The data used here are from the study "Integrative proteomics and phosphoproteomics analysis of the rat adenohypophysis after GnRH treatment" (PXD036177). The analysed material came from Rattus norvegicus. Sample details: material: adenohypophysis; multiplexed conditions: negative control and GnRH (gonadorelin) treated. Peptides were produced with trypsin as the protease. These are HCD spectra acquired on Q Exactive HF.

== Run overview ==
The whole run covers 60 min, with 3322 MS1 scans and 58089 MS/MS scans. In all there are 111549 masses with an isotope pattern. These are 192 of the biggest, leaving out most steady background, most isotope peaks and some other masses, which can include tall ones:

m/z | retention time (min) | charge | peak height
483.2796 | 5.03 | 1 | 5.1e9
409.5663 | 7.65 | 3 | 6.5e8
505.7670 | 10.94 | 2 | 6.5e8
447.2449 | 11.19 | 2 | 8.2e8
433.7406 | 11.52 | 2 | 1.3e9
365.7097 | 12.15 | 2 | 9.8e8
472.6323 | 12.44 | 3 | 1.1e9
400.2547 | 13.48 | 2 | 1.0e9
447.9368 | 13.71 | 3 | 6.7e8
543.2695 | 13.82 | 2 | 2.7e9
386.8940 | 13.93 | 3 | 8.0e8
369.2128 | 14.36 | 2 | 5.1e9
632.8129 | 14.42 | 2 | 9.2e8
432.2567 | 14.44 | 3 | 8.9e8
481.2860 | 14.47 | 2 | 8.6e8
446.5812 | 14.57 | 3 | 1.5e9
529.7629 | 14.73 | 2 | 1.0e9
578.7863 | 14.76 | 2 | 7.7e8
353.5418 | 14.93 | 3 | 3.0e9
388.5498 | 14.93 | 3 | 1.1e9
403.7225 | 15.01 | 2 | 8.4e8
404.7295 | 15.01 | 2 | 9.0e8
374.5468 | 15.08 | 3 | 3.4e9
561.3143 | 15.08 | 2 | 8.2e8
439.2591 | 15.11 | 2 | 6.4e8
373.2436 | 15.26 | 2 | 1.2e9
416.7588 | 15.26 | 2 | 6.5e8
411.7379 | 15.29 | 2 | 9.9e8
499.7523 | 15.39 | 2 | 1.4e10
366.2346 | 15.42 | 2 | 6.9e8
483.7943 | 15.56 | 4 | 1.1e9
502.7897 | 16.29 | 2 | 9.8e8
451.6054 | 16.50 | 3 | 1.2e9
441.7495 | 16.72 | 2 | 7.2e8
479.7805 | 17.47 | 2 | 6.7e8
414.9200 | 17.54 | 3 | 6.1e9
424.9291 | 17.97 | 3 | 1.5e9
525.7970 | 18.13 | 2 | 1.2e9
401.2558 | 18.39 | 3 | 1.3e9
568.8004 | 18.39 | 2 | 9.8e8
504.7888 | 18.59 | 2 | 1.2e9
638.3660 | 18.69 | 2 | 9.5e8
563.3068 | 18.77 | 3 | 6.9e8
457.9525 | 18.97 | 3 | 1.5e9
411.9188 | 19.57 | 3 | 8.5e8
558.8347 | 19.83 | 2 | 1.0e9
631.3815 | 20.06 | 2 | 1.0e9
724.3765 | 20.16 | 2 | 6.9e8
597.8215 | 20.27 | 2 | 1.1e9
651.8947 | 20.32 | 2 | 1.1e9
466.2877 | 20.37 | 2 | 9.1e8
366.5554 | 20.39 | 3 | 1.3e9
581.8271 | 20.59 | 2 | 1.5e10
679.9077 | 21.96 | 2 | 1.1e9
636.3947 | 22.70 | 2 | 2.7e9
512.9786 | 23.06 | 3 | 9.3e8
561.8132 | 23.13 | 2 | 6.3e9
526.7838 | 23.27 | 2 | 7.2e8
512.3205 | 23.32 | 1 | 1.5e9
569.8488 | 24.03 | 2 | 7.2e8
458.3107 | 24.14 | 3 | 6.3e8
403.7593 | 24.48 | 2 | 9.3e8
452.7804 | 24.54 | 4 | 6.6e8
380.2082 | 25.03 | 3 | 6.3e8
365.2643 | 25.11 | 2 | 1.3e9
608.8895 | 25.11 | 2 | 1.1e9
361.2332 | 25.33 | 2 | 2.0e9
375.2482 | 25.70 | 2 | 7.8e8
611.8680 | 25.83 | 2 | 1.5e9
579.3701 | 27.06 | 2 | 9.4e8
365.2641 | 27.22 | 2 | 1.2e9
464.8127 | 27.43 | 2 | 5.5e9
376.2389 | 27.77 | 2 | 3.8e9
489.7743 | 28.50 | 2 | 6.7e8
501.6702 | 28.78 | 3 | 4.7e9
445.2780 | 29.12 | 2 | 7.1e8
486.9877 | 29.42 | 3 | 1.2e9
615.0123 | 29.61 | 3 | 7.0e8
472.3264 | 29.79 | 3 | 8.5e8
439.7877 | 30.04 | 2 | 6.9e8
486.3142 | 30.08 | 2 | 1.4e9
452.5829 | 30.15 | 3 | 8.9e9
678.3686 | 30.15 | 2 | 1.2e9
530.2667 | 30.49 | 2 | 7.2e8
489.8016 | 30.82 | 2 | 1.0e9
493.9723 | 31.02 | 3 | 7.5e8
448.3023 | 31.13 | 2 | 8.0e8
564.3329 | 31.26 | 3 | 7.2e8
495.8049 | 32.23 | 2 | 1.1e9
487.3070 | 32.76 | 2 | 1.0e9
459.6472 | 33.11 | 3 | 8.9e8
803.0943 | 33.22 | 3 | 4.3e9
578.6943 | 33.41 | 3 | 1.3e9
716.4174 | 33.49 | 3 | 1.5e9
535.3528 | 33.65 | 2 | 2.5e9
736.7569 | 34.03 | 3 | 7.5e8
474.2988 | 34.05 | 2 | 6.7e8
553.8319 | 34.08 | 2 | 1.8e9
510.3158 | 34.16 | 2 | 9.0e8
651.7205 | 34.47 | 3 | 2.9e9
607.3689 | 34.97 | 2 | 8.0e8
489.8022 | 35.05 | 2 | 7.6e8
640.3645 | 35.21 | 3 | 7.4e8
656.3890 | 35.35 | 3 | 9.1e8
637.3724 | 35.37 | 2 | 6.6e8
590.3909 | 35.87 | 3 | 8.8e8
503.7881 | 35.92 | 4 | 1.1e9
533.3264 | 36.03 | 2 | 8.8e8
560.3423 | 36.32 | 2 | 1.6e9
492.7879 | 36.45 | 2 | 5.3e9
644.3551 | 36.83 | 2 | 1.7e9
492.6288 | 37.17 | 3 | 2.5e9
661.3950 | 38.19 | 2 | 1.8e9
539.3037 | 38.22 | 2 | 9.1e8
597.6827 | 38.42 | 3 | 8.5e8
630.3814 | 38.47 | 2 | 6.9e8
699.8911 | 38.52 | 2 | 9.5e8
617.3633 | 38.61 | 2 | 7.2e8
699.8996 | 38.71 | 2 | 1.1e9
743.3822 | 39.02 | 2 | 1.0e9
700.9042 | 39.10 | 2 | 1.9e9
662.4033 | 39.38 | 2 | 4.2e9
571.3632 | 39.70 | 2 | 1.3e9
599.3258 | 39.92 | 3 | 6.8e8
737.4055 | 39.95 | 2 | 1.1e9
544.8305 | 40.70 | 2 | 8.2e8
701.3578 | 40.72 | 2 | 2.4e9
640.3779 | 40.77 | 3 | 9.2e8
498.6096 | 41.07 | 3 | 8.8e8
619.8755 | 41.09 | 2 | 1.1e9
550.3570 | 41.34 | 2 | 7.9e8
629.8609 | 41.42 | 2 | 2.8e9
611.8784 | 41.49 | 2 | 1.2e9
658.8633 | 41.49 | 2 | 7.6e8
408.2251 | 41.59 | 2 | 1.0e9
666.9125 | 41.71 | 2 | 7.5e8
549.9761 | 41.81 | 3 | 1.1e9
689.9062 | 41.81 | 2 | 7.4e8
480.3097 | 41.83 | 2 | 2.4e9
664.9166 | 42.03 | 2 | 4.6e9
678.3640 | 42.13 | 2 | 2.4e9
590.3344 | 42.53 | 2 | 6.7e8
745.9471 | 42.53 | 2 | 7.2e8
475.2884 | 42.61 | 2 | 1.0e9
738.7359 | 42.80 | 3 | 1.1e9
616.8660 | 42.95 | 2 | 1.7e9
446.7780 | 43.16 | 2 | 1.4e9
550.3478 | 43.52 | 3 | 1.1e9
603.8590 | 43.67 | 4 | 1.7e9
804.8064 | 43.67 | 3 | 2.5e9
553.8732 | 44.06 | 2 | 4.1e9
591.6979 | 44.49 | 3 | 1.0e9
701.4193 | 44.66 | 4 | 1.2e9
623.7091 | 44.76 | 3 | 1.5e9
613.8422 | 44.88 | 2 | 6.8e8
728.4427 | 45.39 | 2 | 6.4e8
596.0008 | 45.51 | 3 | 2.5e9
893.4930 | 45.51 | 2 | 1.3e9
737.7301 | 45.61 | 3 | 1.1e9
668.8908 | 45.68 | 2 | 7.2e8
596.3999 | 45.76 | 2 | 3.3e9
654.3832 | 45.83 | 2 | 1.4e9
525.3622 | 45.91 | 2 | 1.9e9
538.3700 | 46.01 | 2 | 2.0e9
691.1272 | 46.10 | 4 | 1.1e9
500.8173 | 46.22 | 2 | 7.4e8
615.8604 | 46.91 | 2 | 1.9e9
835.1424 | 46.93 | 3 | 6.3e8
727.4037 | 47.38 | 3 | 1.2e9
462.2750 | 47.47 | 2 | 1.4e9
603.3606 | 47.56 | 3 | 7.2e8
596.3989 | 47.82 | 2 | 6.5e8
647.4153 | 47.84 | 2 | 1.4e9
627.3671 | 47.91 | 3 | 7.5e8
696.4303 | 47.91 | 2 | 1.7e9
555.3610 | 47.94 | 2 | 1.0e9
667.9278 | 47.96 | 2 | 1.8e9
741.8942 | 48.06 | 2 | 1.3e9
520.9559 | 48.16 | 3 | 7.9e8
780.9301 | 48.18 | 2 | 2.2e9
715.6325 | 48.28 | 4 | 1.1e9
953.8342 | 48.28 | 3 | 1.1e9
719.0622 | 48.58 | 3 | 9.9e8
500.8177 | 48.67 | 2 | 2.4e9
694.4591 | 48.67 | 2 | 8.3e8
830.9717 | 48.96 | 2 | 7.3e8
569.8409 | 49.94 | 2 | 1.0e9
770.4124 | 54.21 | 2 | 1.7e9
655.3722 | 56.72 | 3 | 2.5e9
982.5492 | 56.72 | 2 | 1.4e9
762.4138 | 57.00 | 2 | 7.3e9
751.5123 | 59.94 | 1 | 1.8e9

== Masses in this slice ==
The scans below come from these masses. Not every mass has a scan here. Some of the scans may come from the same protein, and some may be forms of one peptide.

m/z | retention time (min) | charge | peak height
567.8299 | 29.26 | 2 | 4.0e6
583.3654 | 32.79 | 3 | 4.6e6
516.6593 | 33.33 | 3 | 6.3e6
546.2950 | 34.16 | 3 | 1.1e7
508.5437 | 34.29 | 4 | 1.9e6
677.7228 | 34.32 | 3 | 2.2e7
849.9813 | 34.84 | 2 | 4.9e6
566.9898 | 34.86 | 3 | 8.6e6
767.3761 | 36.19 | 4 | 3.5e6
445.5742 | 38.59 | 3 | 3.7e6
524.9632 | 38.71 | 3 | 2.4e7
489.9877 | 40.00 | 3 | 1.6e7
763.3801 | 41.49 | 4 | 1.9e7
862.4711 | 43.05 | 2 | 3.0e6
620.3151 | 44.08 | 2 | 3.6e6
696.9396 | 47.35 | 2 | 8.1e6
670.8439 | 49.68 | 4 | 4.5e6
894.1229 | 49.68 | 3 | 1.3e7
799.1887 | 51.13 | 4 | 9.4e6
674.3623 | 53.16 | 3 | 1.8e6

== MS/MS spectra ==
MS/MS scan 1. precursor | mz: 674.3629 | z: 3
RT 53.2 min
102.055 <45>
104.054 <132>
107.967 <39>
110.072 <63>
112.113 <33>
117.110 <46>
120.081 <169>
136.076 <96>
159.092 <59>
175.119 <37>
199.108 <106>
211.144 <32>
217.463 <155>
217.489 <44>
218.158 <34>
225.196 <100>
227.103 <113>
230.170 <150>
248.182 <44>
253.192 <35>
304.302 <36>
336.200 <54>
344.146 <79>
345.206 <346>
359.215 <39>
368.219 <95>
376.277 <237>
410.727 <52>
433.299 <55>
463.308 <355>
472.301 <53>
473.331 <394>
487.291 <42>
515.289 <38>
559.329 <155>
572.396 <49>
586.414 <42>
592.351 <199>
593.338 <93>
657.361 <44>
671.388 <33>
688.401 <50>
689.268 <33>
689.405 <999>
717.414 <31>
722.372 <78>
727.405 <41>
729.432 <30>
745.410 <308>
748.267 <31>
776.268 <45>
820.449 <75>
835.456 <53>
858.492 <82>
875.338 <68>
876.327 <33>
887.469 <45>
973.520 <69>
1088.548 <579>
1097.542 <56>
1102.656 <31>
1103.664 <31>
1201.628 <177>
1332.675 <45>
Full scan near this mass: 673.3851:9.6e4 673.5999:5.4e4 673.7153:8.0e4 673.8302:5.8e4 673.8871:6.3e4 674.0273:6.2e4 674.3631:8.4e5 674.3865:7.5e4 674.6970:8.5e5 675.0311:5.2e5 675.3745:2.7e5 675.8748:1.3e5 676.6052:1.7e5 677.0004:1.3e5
Peak labels: y1 +K[+229.1629] at 376.277 | y2 +S at 463.308 | y3 +E at 592.351 | y4 +P at 689.405 | y4^2 at 345.206 | y5 +M at 820.449 | y5^2 at 410.727 | b1 +[+229.1629]-E at 359.215 | b2 +L at 472.301 | b3 +S at 559.329 | b4 +W at 745.410 | b5 +L at 858.492 | b6 +D at 973.520 | b7 +D at 1088.548 | b8 +L at 1201.628 | b9 +M at 1332.675 | y4-H2O at 671.388 | y4-H2O^2 at 336.200 | b4-H2O at 727.405 | a4 at 717.414 | internal-PE-CO at 199.108 | internal-PE at 227.103 | internal-LDD at 344.146 | imm. E at 102.055 | imm. M at 104.054 | imm. W at 159.092 | cleaved tag at 230.170
Best candidate: [+229.1629]-ELSWLDDLMPESK[+229.1629]
How sure: 99%
Other candidates: n/a
Protein: Sodium bicarbonate cotransporter 3 (Slc4a7, Q9R1N3) (or a close relative)

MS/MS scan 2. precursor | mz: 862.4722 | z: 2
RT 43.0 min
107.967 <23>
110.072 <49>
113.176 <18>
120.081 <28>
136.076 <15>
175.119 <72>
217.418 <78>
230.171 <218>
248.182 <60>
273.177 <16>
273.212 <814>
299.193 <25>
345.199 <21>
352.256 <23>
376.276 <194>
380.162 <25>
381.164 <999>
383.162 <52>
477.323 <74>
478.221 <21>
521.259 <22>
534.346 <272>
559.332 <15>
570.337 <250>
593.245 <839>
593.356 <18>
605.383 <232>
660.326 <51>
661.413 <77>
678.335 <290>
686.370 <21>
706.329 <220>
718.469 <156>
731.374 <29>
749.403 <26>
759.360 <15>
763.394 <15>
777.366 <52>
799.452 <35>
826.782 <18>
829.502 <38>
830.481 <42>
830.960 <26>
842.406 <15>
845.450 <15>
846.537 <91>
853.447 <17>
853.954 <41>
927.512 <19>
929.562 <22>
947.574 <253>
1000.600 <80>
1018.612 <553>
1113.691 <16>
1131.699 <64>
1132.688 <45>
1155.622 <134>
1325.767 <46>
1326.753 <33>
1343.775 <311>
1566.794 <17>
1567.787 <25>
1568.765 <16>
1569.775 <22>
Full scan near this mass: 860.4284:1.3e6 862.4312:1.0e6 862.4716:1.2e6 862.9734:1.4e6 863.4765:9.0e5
Peak labels: y1 +K[+229.1629] at 376.276 | y2 +T at 477.323 | y3 +G at 534.346 | y4 +A at 605.383 | y5 +L at 718.469 | y7 +TQ at 947.574 | y8 +A at 1018.612 | y9 +I at 1131.699 | y11 +PD at 1343.775 | b1 +[+229.1629]-C[+47.9847] at 381.164 | b2 +P at 478.221 | b3 +D at 593.245 | b4 +I at 706.329 | b5 +A at 777.366 | y6-NH3 at 829.502 | y7-H2O at 929.562 | y8-H2O at 1000.600 | y9-H2O at 1113.691 | y11-H2O at 1325.767 | y11-NH3 at 1326.753 | b5-H2O at 759.360 | a4 at 678.335 | precursor-NH3^2 at 853.954 | cleaved tag at 230.171
Best candidate: [+229.1629]-C[+47.9847]PDIATQLAGTK[+229.1629]
How sure: 90%
Other candidates: n/a
Protein: Glutathione synthetase (Gss, P46413)

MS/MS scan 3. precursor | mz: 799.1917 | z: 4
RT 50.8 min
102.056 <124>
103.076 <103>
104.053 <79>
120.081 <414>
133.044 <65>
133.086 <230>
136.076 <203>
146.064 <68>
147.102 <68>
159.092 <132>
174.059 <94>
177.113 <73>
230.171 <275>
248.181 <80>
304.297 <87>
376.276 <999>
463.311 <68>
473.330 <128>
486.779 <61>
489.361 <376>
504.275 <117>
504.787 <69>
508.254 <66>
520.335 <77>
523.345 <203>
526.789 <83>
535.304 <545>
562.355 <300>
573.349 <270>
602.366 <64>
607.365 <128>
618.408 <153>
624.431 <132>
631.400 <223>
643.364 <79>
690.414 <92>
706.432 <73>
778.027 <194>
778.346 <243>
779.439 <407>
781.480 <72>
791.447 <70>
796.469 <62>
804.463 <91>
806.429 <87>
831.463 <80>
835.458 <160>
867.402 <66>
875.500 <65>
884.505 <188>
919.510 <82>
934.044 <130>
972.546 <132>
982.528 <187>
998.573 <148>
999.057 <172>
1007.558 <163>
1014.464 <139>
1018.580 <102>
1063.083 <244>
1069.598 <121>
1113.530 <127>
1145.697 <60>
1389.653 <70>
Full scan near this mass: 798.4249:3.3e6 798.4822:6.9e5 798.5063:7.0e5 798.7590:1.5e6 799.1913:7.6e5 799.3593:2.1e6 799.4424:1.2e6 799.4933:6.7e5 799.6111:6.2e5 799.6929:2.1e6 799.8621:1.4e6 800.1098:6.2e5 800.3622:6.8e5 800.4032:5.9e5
Peak labels: y1 +K[+229.1629] at 376.276 | y2 +W at 562.355 | y3 +Q at 690.414 | y4 +N at 804.463 | y5 +A at 875.500 | y6 +P at 972.546 | y6^2 at 486.779 | y7 +P at 1069.598 | y7^2 at 535.304 | b5 at 1145.697 | b5^2 at 573.349 | b8^2 +PWE at 779.439 | b10^2 +PL at 884.505 | b11^2 +V at 934.044 | b12^2 +E at 998.573 | b13^2 +E at 1063.083 | y7-NH3^2 at 526.789 | internal-PPANQ at 508.254 | imm. E at 102.056 | imm. M at 104.053 | imm. W at 159.092 | cleaved tag at 230.171
Best candidate: [+229.1629]-MLQWK[+229.1629]PWEPLVEEPPANQWK[+229.1629]
How sure: 99%
Other candidates: n/a
Protein: NADH dehydrogenase [ubiquinone] 1 alpha subcomplex subunit 5 (Ndufa5, Q63362)

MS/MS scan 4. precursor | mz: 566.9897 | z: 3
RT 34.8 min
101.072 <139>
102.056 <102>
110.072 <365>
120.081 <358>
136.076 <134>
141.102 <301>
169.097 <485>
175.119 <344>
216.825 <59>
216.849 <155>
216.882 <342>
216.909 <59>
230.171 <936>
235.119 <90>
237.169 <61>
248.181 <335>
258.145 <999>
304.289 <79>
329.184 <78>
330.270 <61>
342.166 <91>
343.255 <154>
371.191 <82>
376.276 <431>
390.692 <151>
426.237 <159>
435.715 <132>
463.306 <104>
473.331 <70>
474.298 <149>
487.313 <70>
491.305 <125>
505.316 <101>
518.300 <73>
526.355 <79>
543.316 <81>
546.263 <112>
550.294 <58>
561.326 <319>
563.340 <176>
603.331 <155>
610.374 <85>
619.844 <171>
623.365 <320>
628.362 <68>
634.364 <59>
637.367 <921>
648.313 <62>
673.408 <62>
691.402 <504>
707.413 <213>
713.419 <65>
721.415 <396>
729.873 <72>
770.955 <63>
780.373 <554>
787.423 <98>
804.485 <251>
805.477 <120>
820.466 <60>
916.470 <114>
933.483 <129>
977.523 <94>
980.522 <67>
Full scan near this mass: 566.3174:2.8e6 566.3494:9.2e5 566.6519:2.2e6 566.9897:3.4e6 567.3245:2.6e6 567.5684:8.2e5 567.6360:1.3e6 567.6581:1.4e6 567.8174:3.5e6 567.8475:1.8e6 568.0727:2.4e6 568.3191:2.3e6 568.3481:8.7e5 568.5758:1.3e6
Peak labels: y1 +R at 175.119 | y5 at 546.263 | y6^2 +H at 342.166 | y7 +P at 780.373 | y7^2 at 390.692 | y11^2 at 603.331 | b3 +[+229.1629]-YVA at 563.340 | b4 +Q at 691.402 | b5 +L at 804.485 | b2-H2O at 474.298 | imm. Q at 101.072 | imm. E at 102.056 | imm. H at 110.072 | imm. Y at 136.076 | cleaved tag at 230.171
Best candidate: [+229.1629]-YVAQLLPHNEAGR via the M+2 peak
How sure: 90%
Other candidates: n/a
Protein: Tyrosine-protein kinase receptor (Alk, F1LRZ0)

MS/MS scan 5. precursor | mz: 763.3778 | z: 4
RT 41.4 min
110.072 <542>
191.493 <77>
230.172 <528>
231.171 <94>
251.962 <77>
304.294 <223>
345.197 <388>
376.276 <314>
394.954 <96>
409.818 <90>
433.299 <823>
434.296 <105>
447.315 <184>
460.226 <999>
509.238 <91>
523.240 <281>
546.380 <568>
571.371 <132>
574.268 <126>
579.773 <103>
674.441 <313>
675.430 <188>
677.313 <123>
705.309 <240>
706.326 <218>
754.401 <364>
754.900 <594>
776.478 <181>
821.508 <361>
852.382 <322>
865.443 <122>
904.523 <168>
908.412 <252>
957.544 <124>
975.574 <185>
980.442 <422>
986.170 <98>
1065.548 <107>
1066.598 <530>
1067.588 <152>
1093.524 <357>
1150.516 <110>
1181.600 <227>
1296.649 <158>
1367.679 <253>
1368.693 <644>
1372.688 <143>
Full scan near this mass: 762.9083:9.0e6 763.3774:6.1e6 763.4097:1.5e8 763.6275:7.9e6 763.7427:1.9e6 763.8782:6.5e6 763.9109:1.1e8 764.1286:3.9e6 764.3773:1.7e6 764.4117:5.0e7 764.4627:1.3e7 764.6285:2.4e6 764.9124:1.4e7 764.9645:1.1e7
Peak labels: y1 +K[+229.1629] at 376.276 | y2 +A at 447.315 | y3 +V at 546.380 | y4 +E at 675.430 | y5 +T at 776.478 | y6 +Q at 904.523 | y7 +A at 975.574 | y14^2 at 865.443 | b4 at 706.326 | b6 +MA at 908.412 | b7^2 +H at 523.240 | b8^2 +L at 579.773 | y7-H2O at 957.544 | imm. H at 110.072 | cleaved tag at 230.172
Best candidate: [+229.1629]-SEMEMAHLYSLC[+57.0215]DAAHAQTEVAK[+229.1629]
How sure: 99%
Other candidates: n/a
Protein: Mitochondrial import receptor subunit TOM70 (Tomm70, Q75Q39)

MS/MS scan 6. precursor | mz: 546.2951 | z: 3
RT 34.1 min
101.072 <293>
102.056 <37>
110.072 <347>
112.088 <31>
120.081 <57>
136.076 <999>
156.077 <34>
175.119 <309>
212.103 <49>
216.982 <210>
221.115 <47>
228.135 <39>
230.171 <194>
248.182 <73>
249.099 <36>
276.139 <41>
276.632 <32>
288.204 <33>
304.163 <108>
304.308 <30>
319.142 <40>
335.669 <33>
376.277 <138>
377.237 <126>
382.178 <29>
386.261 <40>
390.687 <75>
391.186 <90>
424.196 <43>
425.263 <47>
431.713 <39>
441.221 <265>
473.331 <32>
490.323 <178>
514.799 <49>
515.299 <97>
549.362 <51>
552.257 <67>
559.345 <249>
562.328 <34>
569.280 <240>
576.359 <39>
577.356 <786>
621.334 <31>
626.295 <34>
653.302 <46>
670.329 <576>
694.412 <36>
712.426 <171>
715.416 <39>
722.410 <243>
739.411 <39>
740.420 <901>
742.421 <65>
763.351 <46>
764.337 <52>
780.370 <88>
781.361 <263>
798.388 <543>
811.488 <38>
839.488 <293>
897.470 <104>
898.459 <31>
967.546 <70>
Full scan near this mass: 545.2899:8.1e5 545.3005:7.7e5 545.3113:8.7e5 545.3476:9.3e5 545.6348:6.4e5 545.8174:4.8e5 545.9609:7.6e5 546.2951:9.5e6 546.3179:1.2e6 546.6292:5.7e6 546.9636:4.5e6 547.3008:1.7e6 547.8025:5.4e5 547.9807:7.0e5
Peak labels: y1 +R at 175.119 | y2 +E at 304.163 | y3 +H at 441.221 | y3^2 at 221.115 | y4 +Q at 569.280 | y5 +T at 670.329 | y5^2 at 335.669 | y6 +Q at 798.388 | b1 +[+229.1629]-F at 377.237 | b2 +L at 490.323 | b3 +S at 577.356 | b4 +Y at 740.420 | b5 +V at 839.488 | b6 +Q at 967.546 | y3-NH3 at 424.196 | y4-NH3 at 552.257 | y4-H2O^2 at 276.139 | y4-NH3^2 at 276.632 | y5-NH3 at 653.302 | y6-H2O at 780.370 | y6-NH3 at 781.361 | y6-NH3^2 at 391.186 | b3-H2O at 559.345 | b4-H2O at 722.410 | a3 at 549.362 | a4 at 712.426 | a5 at 811.488 | internal-VQ at 228.135 | imm. Q at 101.072 | imm. E at 102.056 | imm. H at 110.072 | imm. R-NH3 at 112.088 | imm. F at 120.081 | imm. Y at 136.076 | cleaved tag at 230.171
Best candidate: [+229.1629]-FLSYVQTQHER
How sure: 99%
Other candidates: n/a
Protein: 2-methoxy-6-polyprenyl-1,4-benzoquinol methylase, mitochondrial (Coq5, Q4G064)

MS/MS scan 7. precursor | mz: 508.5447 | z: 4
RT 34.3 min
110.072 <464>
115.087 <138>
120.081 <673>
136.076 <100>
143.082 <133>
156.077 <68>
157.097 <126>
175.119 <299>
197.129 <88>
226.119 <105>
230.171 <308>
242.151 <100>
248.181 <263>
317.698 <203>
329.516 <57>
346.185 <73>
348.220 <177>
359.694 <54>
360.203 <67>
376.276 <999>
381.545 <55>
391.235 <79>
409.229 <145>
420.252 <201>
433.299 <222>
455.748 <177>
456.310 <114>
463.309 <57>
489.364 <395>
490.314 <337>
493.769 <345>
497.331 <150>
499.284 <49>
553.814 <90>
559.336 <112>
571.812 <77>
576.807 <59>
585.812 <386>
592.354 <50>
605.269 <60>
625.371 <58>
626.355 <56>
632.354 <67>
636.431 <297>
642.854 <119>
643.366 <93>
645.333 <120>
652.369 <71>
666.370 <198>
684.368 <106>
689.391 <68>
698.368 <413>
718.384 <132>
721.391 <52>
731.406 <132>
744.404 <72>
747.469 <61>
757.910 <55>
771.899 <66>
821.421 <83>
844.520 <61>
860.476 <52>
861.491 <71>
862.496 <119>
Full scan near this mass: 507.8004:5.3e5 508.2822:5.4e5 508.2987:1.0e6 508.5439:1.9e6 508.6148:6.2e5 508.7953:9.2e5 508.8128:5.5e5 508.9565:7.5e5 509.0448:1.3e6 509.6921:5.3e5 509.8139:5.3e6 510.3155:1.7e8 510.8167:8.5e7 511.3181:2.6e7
Peak labels: y1 +K[+229.1629] at 376.276 | y2 +I at 489.364 | y3 +F at 636.431 | b5^2 at 420.252 | b6^2 +M[+15.9949] at 493.769 | b8^2 +PS at 585.812 | b10^2 +PQ at 698.368 | b11^2 +F at 771.899 | y4-NH3 at 747.469 | y5-NH3 at 844.520 | y11-NH3^2 at 757.910 | b2-NH3^2 at 242.151 | b8-H2O^2 at 576.807 | internal-PQ at 226.119 | imm. F at 120.081 | cleaved tag at 230.171
Best candidate: [+229.1629]-NREPLM[+15.9949]PSPQFIK[+229.1629]
How sure: 99%
Other candidates: n/a
Protein: Mitochondrial import receptor subunit TOM70 (Tomm70, Q75Q39)

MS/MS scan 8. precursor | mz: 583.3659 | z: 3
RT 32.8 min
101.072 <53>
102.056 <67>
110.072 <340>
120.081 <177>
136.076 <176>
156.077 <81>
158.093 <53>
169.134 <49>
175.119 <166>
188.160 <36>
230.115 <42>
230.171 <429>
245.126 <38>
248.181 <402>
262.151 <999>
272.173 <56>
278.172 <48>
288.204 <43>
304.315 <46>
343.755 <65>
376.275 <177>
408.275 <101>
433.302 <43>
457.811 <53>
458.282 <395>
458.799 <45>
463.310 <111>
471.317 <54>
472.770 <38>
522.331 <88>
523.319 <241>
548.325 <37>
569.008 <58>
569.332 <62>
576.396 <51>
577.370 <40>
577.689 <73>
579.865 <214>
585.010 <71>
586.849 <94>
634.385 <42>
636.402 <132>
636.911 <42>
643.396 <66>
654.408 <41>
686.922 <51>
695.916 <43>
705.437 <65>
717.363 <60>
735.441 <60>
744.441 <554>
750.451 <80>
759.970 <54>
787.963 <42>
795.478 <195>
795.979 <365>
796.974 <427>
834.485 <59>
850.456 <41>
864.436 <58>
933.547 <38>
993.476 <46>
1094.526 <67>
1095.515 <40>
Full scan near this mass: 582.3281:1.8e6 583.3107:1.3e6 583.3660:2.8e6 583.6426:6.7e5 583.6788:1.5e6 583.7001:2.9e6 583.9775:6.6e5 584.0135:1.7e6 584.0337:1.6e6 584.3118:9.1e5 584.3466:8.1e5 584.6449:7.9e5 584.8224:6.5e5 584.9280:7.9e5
Peak labels: y1 +K[+229.1629] at 376.275 | y2 +S at 463.310 | y3 +L at 576.396 | y4 +E at 705.437 | y5 +E at 834.485 | y6 +V at 933.547 | b2^2 +[+229.1629]-VK[+229.1629] at 343.755 | b3^2 +E at 408.275 | b4^2 +V at 457.811 | b5^2 +E at 522.331 | b6^2 +E at 586.849 | b7^2 +L at 643.396 | b8^2 +S at 686.922 | b7-H2O^2 at 634.385 | precursor-H2O^3 at 577.370 | precursor-NH3^3 at 577.689 | imm. E at 102.056 | cleaved tag at 230.171
Best candidate: [+229.1629]-VK[+229.1629]EVEELSK[+229.1629]
How sure: 90%
Other candidates: n/a
Protein: Serine-protein kinase ATM (Atm, A0ABK0LQX5)

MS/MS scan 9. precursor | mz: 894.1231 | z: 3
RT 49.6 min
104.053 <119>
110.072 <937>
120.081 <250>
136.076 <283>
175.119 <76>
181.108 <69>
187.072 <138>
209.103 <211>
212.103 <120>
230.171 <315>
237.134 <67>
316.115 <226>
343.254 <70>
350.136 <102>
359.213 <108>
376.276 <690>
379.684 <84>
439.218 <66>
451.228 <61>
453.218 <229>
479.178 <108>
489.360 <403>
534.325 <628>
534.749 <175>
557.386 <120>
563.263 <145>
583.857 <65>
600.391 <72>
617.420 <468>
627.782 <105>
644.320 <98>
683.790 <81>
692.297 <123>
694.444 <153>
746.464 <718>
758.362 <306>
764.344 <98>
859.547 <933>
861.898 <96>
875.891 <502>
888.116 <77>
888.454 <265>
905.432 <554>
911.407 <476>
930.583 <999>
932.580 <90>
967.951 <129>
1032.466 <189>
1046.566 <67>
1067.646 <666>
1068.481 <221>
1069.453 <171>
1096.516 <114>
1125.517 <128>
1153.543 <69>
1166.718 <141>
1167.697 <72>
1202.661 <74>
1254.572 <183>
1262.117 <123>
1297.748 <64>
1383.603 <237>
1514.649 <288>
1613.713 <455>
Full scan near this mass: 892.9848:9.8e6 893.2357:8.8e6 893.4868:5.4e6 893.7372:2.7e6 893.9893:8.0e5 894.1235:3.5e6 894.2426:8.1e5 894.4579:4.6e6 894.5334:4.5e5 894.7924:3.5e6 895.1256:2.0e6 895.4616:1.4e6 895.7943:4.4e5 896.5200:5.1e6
Peak labels: y1 +K[+229.1629] at 376.276 | y2 +L at 489.360 | y3 +Q at 617.420 | y4 +E at 746.464 | y5 +L at 859.547 | y6 +A at 930.583 | y7 +H at 1067.646 | y7^2 at 534.325 | y8 +V at 1166.718 | y8^2 at 583.857 | y9 +M at 1297.748 | y13^2 at 888.454 | b1 +[+229.1629]-E at 359.213 | b5 at 644.320 | b6 +N at 758.362 | b7 +F at 905.432 | b9 +YG at 1125.517 | b10 +E at 1254.572 | b11 +E at 1383.603 | b12 +M at 1514.649 | b13 +V at 1613.713 | b14^2 +H at 875.891 | b15^2 +A at 911.407 | b16^2 +L at 967.951 | b17^2 +E at 1032.466 | y3-NH3 at 600.391 | precursor-H2O^3 at 888.116 | internal-HA-CO at 181.108 | internal-GE at 187.072 | internal-HA at 209.103 | internal-VH at 237.134 | internal-GEE at 316.115 | internal-YGE at 350.136 | internal-HALE at 451.228 | internal-YGEE at 479.178 | imm. M at 104.053 | imm. H at 110.072 | imm. F at 120.081 | imm. Y at 136.076 | cleaved tag at 230.171
Best candidate: [+229.1629]-EGGGNNFYGEEMVHALEQLK[+229.1629]
How sure: 99%
Other candidates: n/a
Protein: Glutathione synthetase (Gss, P46413)

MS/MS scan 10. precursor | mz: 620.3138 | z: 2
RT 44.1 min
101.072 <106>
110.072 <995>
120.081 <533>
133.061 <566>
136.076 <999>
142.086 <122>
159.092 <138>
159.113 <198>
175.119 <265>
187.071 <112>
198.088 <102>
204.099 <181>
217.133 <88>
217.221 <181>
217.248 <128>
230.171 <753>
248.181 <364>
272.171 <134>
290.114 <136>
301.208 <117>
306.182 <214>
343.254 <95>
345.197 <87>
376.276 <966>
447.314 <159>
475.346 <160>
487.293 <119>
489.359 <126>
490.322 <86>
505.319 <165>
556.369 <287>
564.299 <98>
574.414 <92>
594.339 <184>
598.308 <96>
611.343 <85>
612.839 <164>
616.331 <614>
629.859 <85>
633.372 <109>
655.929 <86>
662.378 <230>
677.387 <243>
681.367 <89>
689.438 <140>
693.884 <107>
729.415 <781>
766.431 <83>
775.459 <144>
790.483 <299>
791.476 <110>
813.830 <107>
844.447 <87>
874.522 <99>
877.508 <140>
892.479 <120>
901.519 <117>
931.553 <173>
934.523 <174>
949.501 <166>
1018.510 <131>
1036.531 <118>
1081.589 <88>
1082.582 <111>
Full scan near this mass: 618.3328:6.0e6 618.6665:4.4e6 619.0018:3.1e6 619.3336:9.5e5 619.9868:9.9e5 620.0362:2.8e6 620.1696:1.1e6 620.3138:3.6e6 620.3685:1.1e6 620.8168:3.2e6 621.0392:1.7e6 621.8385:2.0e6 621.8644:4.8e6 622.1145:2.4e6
Peak labels: y1 +N at 133.061 | y2 +A at 204.099 | b1 +[+229.1629]-A at 301.208 | b2 +W at 487.293 | b3 +E at 616.331 | b4 +L at 729.415 | b5 +Y at 892.479 | b6 +G at 949.501 | b7 +S at 1036.531 | y2-NH3 at 187.071 | imm. Y at 136.076 | imm. W at 159.092 | cleaved tag at 230.171
Best candidate: [+229.1629]-AWELYGSAN
How sure: 99%
Other candidates: n/a
Protein: Glutathione synthetase (Gss, P46413)

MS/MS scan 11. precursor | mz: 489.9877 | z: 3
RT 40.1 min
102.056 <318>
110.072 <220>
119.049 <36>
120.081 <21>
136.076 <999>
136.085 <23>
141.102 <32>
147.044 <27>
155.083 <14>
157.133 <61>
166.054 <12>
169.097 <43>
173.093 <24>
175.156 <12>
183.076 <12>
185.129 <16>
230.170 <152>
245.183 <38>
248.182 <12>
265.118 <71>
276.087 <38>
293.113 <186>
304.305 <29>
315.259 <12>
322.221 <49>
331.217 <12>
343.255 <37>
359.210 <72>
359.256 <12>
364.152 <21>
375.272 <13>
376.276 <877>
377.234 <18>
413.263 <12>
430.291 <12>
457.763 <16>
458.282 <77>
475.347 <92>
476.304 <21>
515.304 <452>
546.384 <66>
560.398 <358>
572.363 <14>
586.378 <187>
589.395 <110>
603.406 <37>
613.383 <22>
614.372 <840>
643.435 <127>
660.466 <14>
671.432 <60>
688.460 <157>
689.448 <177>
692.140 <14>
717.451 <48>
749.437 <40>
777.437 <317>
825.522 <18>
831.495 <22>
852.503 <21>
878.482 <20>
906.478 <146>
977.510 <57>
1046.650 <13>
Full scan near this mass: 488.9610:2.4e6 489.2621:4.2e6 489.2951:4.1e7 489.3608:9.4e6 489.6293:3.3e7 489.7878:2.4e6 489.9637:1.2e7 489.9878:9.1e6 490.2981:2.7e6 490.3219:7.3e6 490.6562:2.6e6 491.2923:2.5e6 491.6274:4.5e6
Peak labels: y1 +K[+229.1629] at 376.276 | y2 +V at 475.347 | y3 +A at 546.384 | y4 +P at 643.435 | y4^2 at 322.221 | b1 +[+229.1629]-F at 377.234 | b2 +V at 476.304 | b3 +L at 589.395 | b4 +V at 688.460 | b5 +H at 825.522 | b5^2 at 413.263 | y1-NH3 at 359.256 | a4 at 660.466 | imm. H at 110.072 | imm. F at 120.081 | cleaved tag at 230.170
Best candidate: [+229.1629]-FVLVHPAVK[+229.1629]
How sure: 99%
Other candidates: n/a
Protein: Crooked neck-like protein 1 (Crnkl1, P63155)

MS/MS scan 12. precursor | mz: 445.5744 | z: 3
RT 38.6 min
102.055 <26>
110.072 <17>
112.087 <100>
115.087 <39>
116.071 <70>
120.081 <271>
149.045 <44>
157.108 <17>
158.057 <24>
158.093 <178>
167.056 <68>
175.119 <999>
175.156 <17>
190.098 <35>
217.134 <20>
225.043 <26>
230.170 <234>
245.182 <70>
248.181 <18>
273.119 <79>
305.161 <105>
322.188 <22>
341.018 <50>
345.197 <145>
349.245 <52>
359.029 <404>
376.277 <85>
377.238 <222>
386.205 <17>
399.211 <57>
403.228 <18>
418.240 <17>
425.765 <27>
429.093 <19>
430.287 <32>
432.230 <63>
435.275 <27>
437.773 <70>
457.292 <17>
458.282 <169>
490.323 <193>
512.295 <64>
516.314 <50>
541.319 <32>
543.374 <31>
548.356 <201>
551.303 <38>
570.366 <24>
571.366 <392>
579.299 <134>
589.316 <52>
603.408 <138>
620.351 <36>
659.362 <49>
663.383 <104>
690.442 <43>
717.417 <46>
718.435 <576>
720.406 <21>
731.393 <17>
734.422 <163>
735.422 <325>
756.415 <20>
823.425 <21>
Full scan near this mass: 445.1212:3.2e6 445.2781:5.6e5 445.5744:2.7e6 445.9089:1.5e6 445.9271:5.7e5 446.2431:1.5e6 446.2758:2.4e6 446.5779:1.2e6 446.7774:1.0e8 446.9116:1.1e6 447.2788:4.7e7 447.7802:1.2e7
Peak labels: y1 +R at 175.119 | y3 +SH at 399.211 | y4 +L at 512.295 | y5 +F at 659.362 | y6 +P at 756.415 | b1 +[+229.1629]-D at 345.197 | b2 +S at 432.230 | b3 +F at 579.299 | b5 +PF at 823.425 | y1-H2O at 157.108 | y1-NH3 at 158.093 | a3 at 551.303 | imm. H at 110.072 | imm. R-NH3 at 112.087 | imm. F at 120.081 | cleaved tag at 230.170
Best candidate: [+229.1629]-DSFPFLSHR
How sure: 99%
Other candidates: n/a
Protein: Tyrosine-protein kinase receptor (Alk, F1LRZ0)

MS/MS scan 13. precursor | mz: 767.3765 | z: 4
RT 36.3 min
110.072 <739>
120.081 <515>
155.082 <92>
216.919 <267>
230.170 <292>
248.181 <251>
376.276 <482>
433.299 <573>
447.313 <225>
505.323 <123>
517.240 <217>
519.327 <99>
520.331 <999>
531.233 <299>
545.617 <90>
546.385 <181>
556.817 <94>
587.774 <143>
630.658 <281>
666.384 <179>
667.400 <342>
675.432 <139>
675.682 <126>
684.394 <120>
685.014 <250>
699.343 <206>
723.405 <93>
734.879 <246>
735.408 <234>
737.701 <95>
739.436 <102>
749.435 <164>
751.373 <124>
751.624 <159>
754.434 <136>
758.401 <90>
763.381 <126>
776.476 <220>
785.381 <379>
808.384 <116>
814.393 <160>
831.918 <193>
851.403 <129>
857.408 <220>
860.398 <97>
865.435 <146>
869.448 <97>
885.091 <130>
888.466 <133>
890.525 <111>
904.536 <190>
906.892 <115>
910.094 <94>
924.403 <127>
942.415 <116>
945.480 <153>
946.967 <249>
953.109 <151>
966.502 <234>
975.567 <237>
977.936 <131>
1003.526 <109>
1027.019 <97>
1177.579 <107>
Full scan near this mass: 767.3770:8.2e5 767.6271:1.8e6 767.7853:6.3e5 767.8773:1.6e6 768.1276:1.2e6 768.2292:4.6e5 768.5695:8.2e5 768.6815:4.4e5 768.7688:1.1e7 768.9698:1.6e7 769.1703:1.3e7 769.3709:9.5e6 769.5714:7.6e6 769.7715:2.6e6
Compared with scan 5, this peptide measures about 15.99 Da heavier. The peaks in common include that scan's y1, y2, y3, y4, y5, y6, y7 and y14^2. Shifted by that mass, divided by the ion's charge: scan 5's b6 to 924.403, b7^2 to 531.233, b8^2 to 587.774.
Peak labels: y1 +K[+229.1629] at 376.276 | y2 +A at 447.313 | y3 +V at 546.385 | y4 +E at 675.432 | y5 +T at 776.476 | y6 +Q at 904.536 | y7 +A at 975.567 | y8^2 +H at 556.817 | y14^2 at 865.435 | y15^2 +Y at 946.967 | y16^2 +L at 1003.526 | b6 at 924.403 | b7^2 +H at 531.233 | b8^2 +L at 587.774 | b13^2 at 906.892 | b14^2 +A at 942.415 | b15^2 +A at 977.936 | b6-CH4SO at 860.398 | precursor-CH4SO^4 at 751.373 | imm. H at 110.072 | cleaved tag at 230.170 | precursor-CH4SO^4 M+1 at 751.624
Best candidate: [+229.1629]-SEM[+15.9949]EMAHLYSLC[+57.0215]DAAHAQTEVAK[+229.1629]
How sure: 60%
Other candidates: [+229.1629]-SEMEM[+15.9949]AHLYSLC[+57.0215]DAAHAQTEVAK[+229.1629], probability 35%
Protein: Mitochondrial import receptor subunit TOM70 (Tomm70, Q75Q39)

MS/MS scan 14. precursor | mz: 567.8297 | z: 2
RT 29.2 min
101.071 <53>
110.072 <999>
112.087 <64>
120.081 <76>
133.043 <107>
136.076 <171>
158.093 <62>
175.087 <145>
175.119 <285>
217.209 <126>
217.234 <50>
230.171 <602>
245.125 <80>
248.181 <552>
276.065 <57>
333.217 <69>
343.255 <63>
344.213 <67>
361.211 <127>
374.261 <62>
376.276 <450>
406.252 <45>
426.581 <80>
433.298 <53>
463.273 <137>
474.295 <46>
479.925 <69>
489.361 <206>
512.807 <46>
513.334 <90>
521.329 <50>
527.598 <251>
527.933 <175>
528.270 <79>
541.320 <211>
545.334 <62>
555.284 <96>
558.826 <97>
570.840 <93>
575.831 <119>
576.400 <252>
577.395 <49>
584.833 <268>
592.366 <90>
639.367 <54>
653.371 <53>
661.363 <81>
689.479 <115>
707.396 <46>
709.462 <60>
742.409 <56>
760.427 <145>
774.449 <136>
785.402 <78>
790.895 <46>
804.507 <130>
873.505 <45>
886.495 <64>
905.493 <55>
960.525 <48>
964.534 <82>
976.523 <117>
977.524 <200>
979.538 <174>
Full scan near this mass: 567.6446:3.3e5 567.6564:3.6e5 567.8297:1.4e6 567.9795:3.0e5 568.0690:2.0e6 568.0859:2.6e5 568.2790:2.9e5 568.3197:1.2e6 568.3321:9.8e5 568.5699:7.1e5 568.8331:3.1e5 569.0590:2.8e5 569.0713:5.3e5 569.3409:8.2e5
Peak labels: y1 +R at 175.119 | y7 at 661.363 | y8 +L at 774.449 | b1 +[+229.1629]-M at 361.211 | b2 +L at 474.295 | b3 +A at 545.334 | b6 +AGS at 760.427 | b7 +I at 873.505 | b8 +S at 960.525 | y1-NH3 at 158.093 | y2-NH3 at 245.125 | b6-H2O at 742.409 | a1 at 333.217 | precursor-H2O^2 at 558.826 | imm. R-NH3 at 112.087 | cleaved tag at 230.171
Best candidate: [+229.1629]-MLAAGSISR
How sure: 99%
Other candidates: n/a
Protein: Serine-protein kinase ATM (Atm, A0ABK0LQX5)

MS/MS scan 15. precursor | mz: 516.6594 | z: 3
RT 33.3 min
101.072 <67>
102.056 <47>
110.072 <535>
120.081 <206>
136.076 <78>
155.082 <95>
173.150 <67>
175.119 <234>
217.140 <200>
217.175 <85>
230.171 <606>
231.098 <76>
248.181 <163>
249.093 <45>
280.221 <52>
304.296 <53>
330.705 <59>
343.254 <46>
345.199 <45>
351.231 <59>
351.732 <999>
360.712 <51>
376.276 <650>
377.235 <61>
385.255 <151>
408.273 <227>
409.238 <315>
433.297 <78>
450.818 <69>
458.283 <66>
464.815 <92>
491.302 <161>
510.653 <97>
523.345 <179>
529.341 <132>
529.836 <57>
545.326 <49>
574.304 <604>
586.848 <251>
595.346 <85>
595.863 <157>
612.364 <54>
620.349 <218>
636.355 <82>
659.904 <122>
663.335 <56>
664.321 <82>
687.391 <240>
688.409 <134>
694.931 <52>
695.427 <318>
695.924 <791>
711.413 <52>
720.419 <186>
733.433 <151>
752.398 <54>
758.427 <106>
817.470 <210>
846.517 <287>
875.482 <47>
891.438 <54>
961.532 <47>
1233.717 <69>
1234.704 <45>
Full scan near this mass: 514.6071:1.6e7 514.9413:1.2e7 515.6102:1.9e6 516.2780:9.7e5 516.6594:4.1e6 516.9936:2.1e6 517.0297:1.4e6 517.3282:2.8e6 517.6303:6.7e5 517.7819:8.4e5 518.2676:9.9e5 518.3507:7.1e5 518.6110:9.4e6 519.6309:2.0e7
Peak labels: y1 +K[+229.1629] at 376.276 | y2 +D at 491.302 | y3 +E at 620.349 | y4 +L at 733.433 | y5 +L at 846.517 | y6 +D at 961.532 | b2^2 +[+229.1629]-K[+229.1629]D at 351.732 | b3^2 +L at 408.273 | b4^2 +L at 464.815 | b5^2 +E at 529.341 | b6^2 +D at 586.848 | precursor-H2O^3 at 510.653 | imm. E at 102.056 | cleaved tag at 230.171
Best candidate: [+229.1629]-K[+229.1629]DLLEDK[+229.1629]
How sure: 95%
Other candidates: n/a
Protein: Guanine nucleotide-binding protein subunit alpha-11 (Gna11, Q9JID2)
Probable co-eluting peptide: [+229.1629]-AASDIAM[+15.9949]TELPPTHPIR/4 at m/z 517.03, with y1 at 175.119 | y3 at 385.255 | b4 at 574.304 | b5 at 687.391 | y6 at 720.419 | b6 at 758.427 | y7 at 817.470

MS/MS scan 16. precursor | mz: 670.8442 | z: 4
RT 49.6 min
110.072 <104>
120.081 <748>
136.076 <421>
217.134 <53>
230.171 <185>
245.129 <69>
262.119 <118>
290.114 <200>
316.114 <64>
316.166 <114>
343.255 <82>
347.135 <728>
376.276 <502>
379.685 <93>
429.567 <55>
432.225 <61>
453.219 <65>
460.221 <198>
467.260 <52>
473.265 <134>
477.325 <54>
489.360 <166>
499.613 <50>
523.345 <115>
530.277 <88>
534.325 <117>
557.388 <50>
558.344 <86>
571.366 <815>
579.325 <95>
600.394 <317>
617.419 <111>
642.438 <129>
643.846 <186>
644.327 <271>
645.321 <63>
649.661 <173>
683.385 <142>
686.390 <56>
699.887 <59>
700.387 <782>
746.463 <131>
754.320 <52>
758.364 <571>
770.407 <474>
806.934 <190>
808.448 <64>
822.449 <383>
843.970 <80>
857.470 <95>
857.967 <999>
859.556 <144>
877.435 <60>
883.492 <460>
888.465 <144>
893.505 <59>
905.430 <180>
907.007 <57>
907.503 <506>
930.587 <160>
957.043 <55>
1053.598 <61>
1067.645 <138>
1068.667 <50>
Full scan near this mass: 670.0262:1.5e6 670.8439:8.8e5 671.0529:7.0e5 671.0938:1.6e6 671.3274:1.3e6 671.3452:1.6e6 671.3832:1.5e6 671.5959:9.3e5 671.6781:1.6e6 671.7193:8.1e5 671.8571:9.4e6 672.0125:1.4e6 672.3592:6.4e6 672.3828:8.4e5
The same neutral mass as scan 9, at another charge and at about the same time. Shared peaks include scan 9's y1, y2, y3, y4, y6, y7, y7^2 and y13^2.
Peak labels: y1 +K[+229.1629] at 376.276 | y2 +L at 489.360 | y3 +Q at 617.419 | y4 +E at 746.463 | y6 +AL at 930.587 | y7 +H at 1067.645 | y7^2 at 534.325 | y12^2 at 806.934 | y13^2 +Y at 888.465 | b4 at 530.277 | b5 +N at 644.327 | b6 +N at 758.364 | b7 +F at 905.430 | y3-NH3 at 600.394 | a7 at 877.435 | internal-GEE at 316.114 | imm. H at 110.072 | imm. F at 120.081 | imm. Y at 136.076 | cleaved tag at 230.171
Best candidate: [+229.1629]-EGGGNNFYGEEMVHALEQLK[+229.1629]
How sure: 99%
Other candidates: n/a
Protein: Glutathione synthetase (Gss, P46413)

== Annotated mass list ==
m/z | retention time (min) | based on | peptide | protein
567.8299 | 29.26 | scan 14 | [+229.1629]-MLAAGSISR | Atm
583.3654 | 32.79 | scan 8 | [+229.1629]-VK[+229.1629]EVEELSK[+229.1629] | Atm
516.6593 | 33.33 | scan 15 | [+229.1629]-K[+229.1629]DLLEDK[+229.1629] | Gna11
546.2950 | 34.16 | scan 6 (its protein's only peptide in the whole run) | [+229.1629]-FLSYVQTQHER | Coq5 (rests on one peptide)
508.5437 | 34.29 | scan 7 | [+229.1629]-NREPLM[+15.9949]PSPQFIK[+229.1629] | Tomm70
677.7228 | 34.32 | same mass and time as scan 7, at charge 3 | [+229.1629]-NREPLM[+15.9949]PSPQFIK[+229.1629] | Tomm70
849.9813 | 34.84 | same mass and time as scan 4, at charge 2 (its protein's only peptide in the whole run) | [+229.1629]-YVAQLLPHNEAGR via the M+2 peak | Alk (rests on one peptide)
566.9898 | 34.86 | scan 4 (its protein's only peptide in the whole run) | [+229.1629]-YVAQLLPHNEAGR via the M+2 peak | Alk (rests on one peptide)
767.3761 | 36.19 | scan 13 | [+229.1629]-SEM[+15.9949]EMAHLYSLC[+57.0215]DAAHAQTEVAK[+229.1629] (site uncertain) | Tomm70
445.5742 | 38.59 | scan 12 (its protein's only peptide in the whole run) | [+229.1629]-DSFPFLSHR | Alk (rests on one peptide)
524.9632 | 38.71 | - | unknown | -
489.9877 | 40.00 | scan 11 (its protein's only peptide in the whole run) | [+229.1629]-FVLVHPAVK[+229.1629] | Crnkl1 (rests on one peptide)
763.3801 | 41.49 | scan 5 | [+229.1629]-SEMEMAHLYSLC[+57.0215]DAAHAQTEVAK[+229.1629] | Tomm70
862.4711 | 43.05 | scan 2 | [+229.1629]-C[+47.9847]PDIATQLAGTK[+229.1629] | Gss
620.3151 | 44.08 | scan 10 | [+229.1629]-AWELYGSAN | Gss
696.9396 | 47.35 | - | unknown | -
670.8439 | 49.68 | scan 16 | [+229.1629]-EGGGNNFYGEEMVHALEQLK[+229.1629] | Gss
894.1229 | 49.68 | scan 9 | [+229.1629]-EGGGNNFYGEEMVHALEQLK[+229.1629] | Gss
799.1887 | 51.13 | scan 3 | [+229.1629]-MLQWK[+229.1629]PWEPLVEEPPANQWK[+229.1629] | Ndufa5
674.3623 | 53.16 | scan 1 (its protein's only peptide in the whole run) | [+229.1629]-ELSWLDDLMPESK[+229.1629] | Slc4a7 (or a close relative) (rests on one peptide)

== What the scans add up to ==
- Scans 2, 9, 10 and 16: 3 peptides of Glutathione synthetase (Gss, P46413). These scans cover residues 195-203, 294-305 and 368-387 of its 474 residues.
- Scans 4 and 12: 2 peptides of Tyrosine-protein kinase receptor (Alk, F1LRZ0). These scans cover residues 255-263 and 365-377 of its 1617 residues.
- Scans 5, 7 and 13: 2 peptides of Mitochondrial import receptor subunit TOM70 (Tomm70, Q75Q39). These scans cover residues 248-260 and 579-601 of its 610 residues.
- Scans 8 and 14: 2 peptides of Serine-protein kinase ATM (Atm, A0ABK0LQX5). These scans cover residues 1094-1102 and 2193-2201 of its 3096 residues.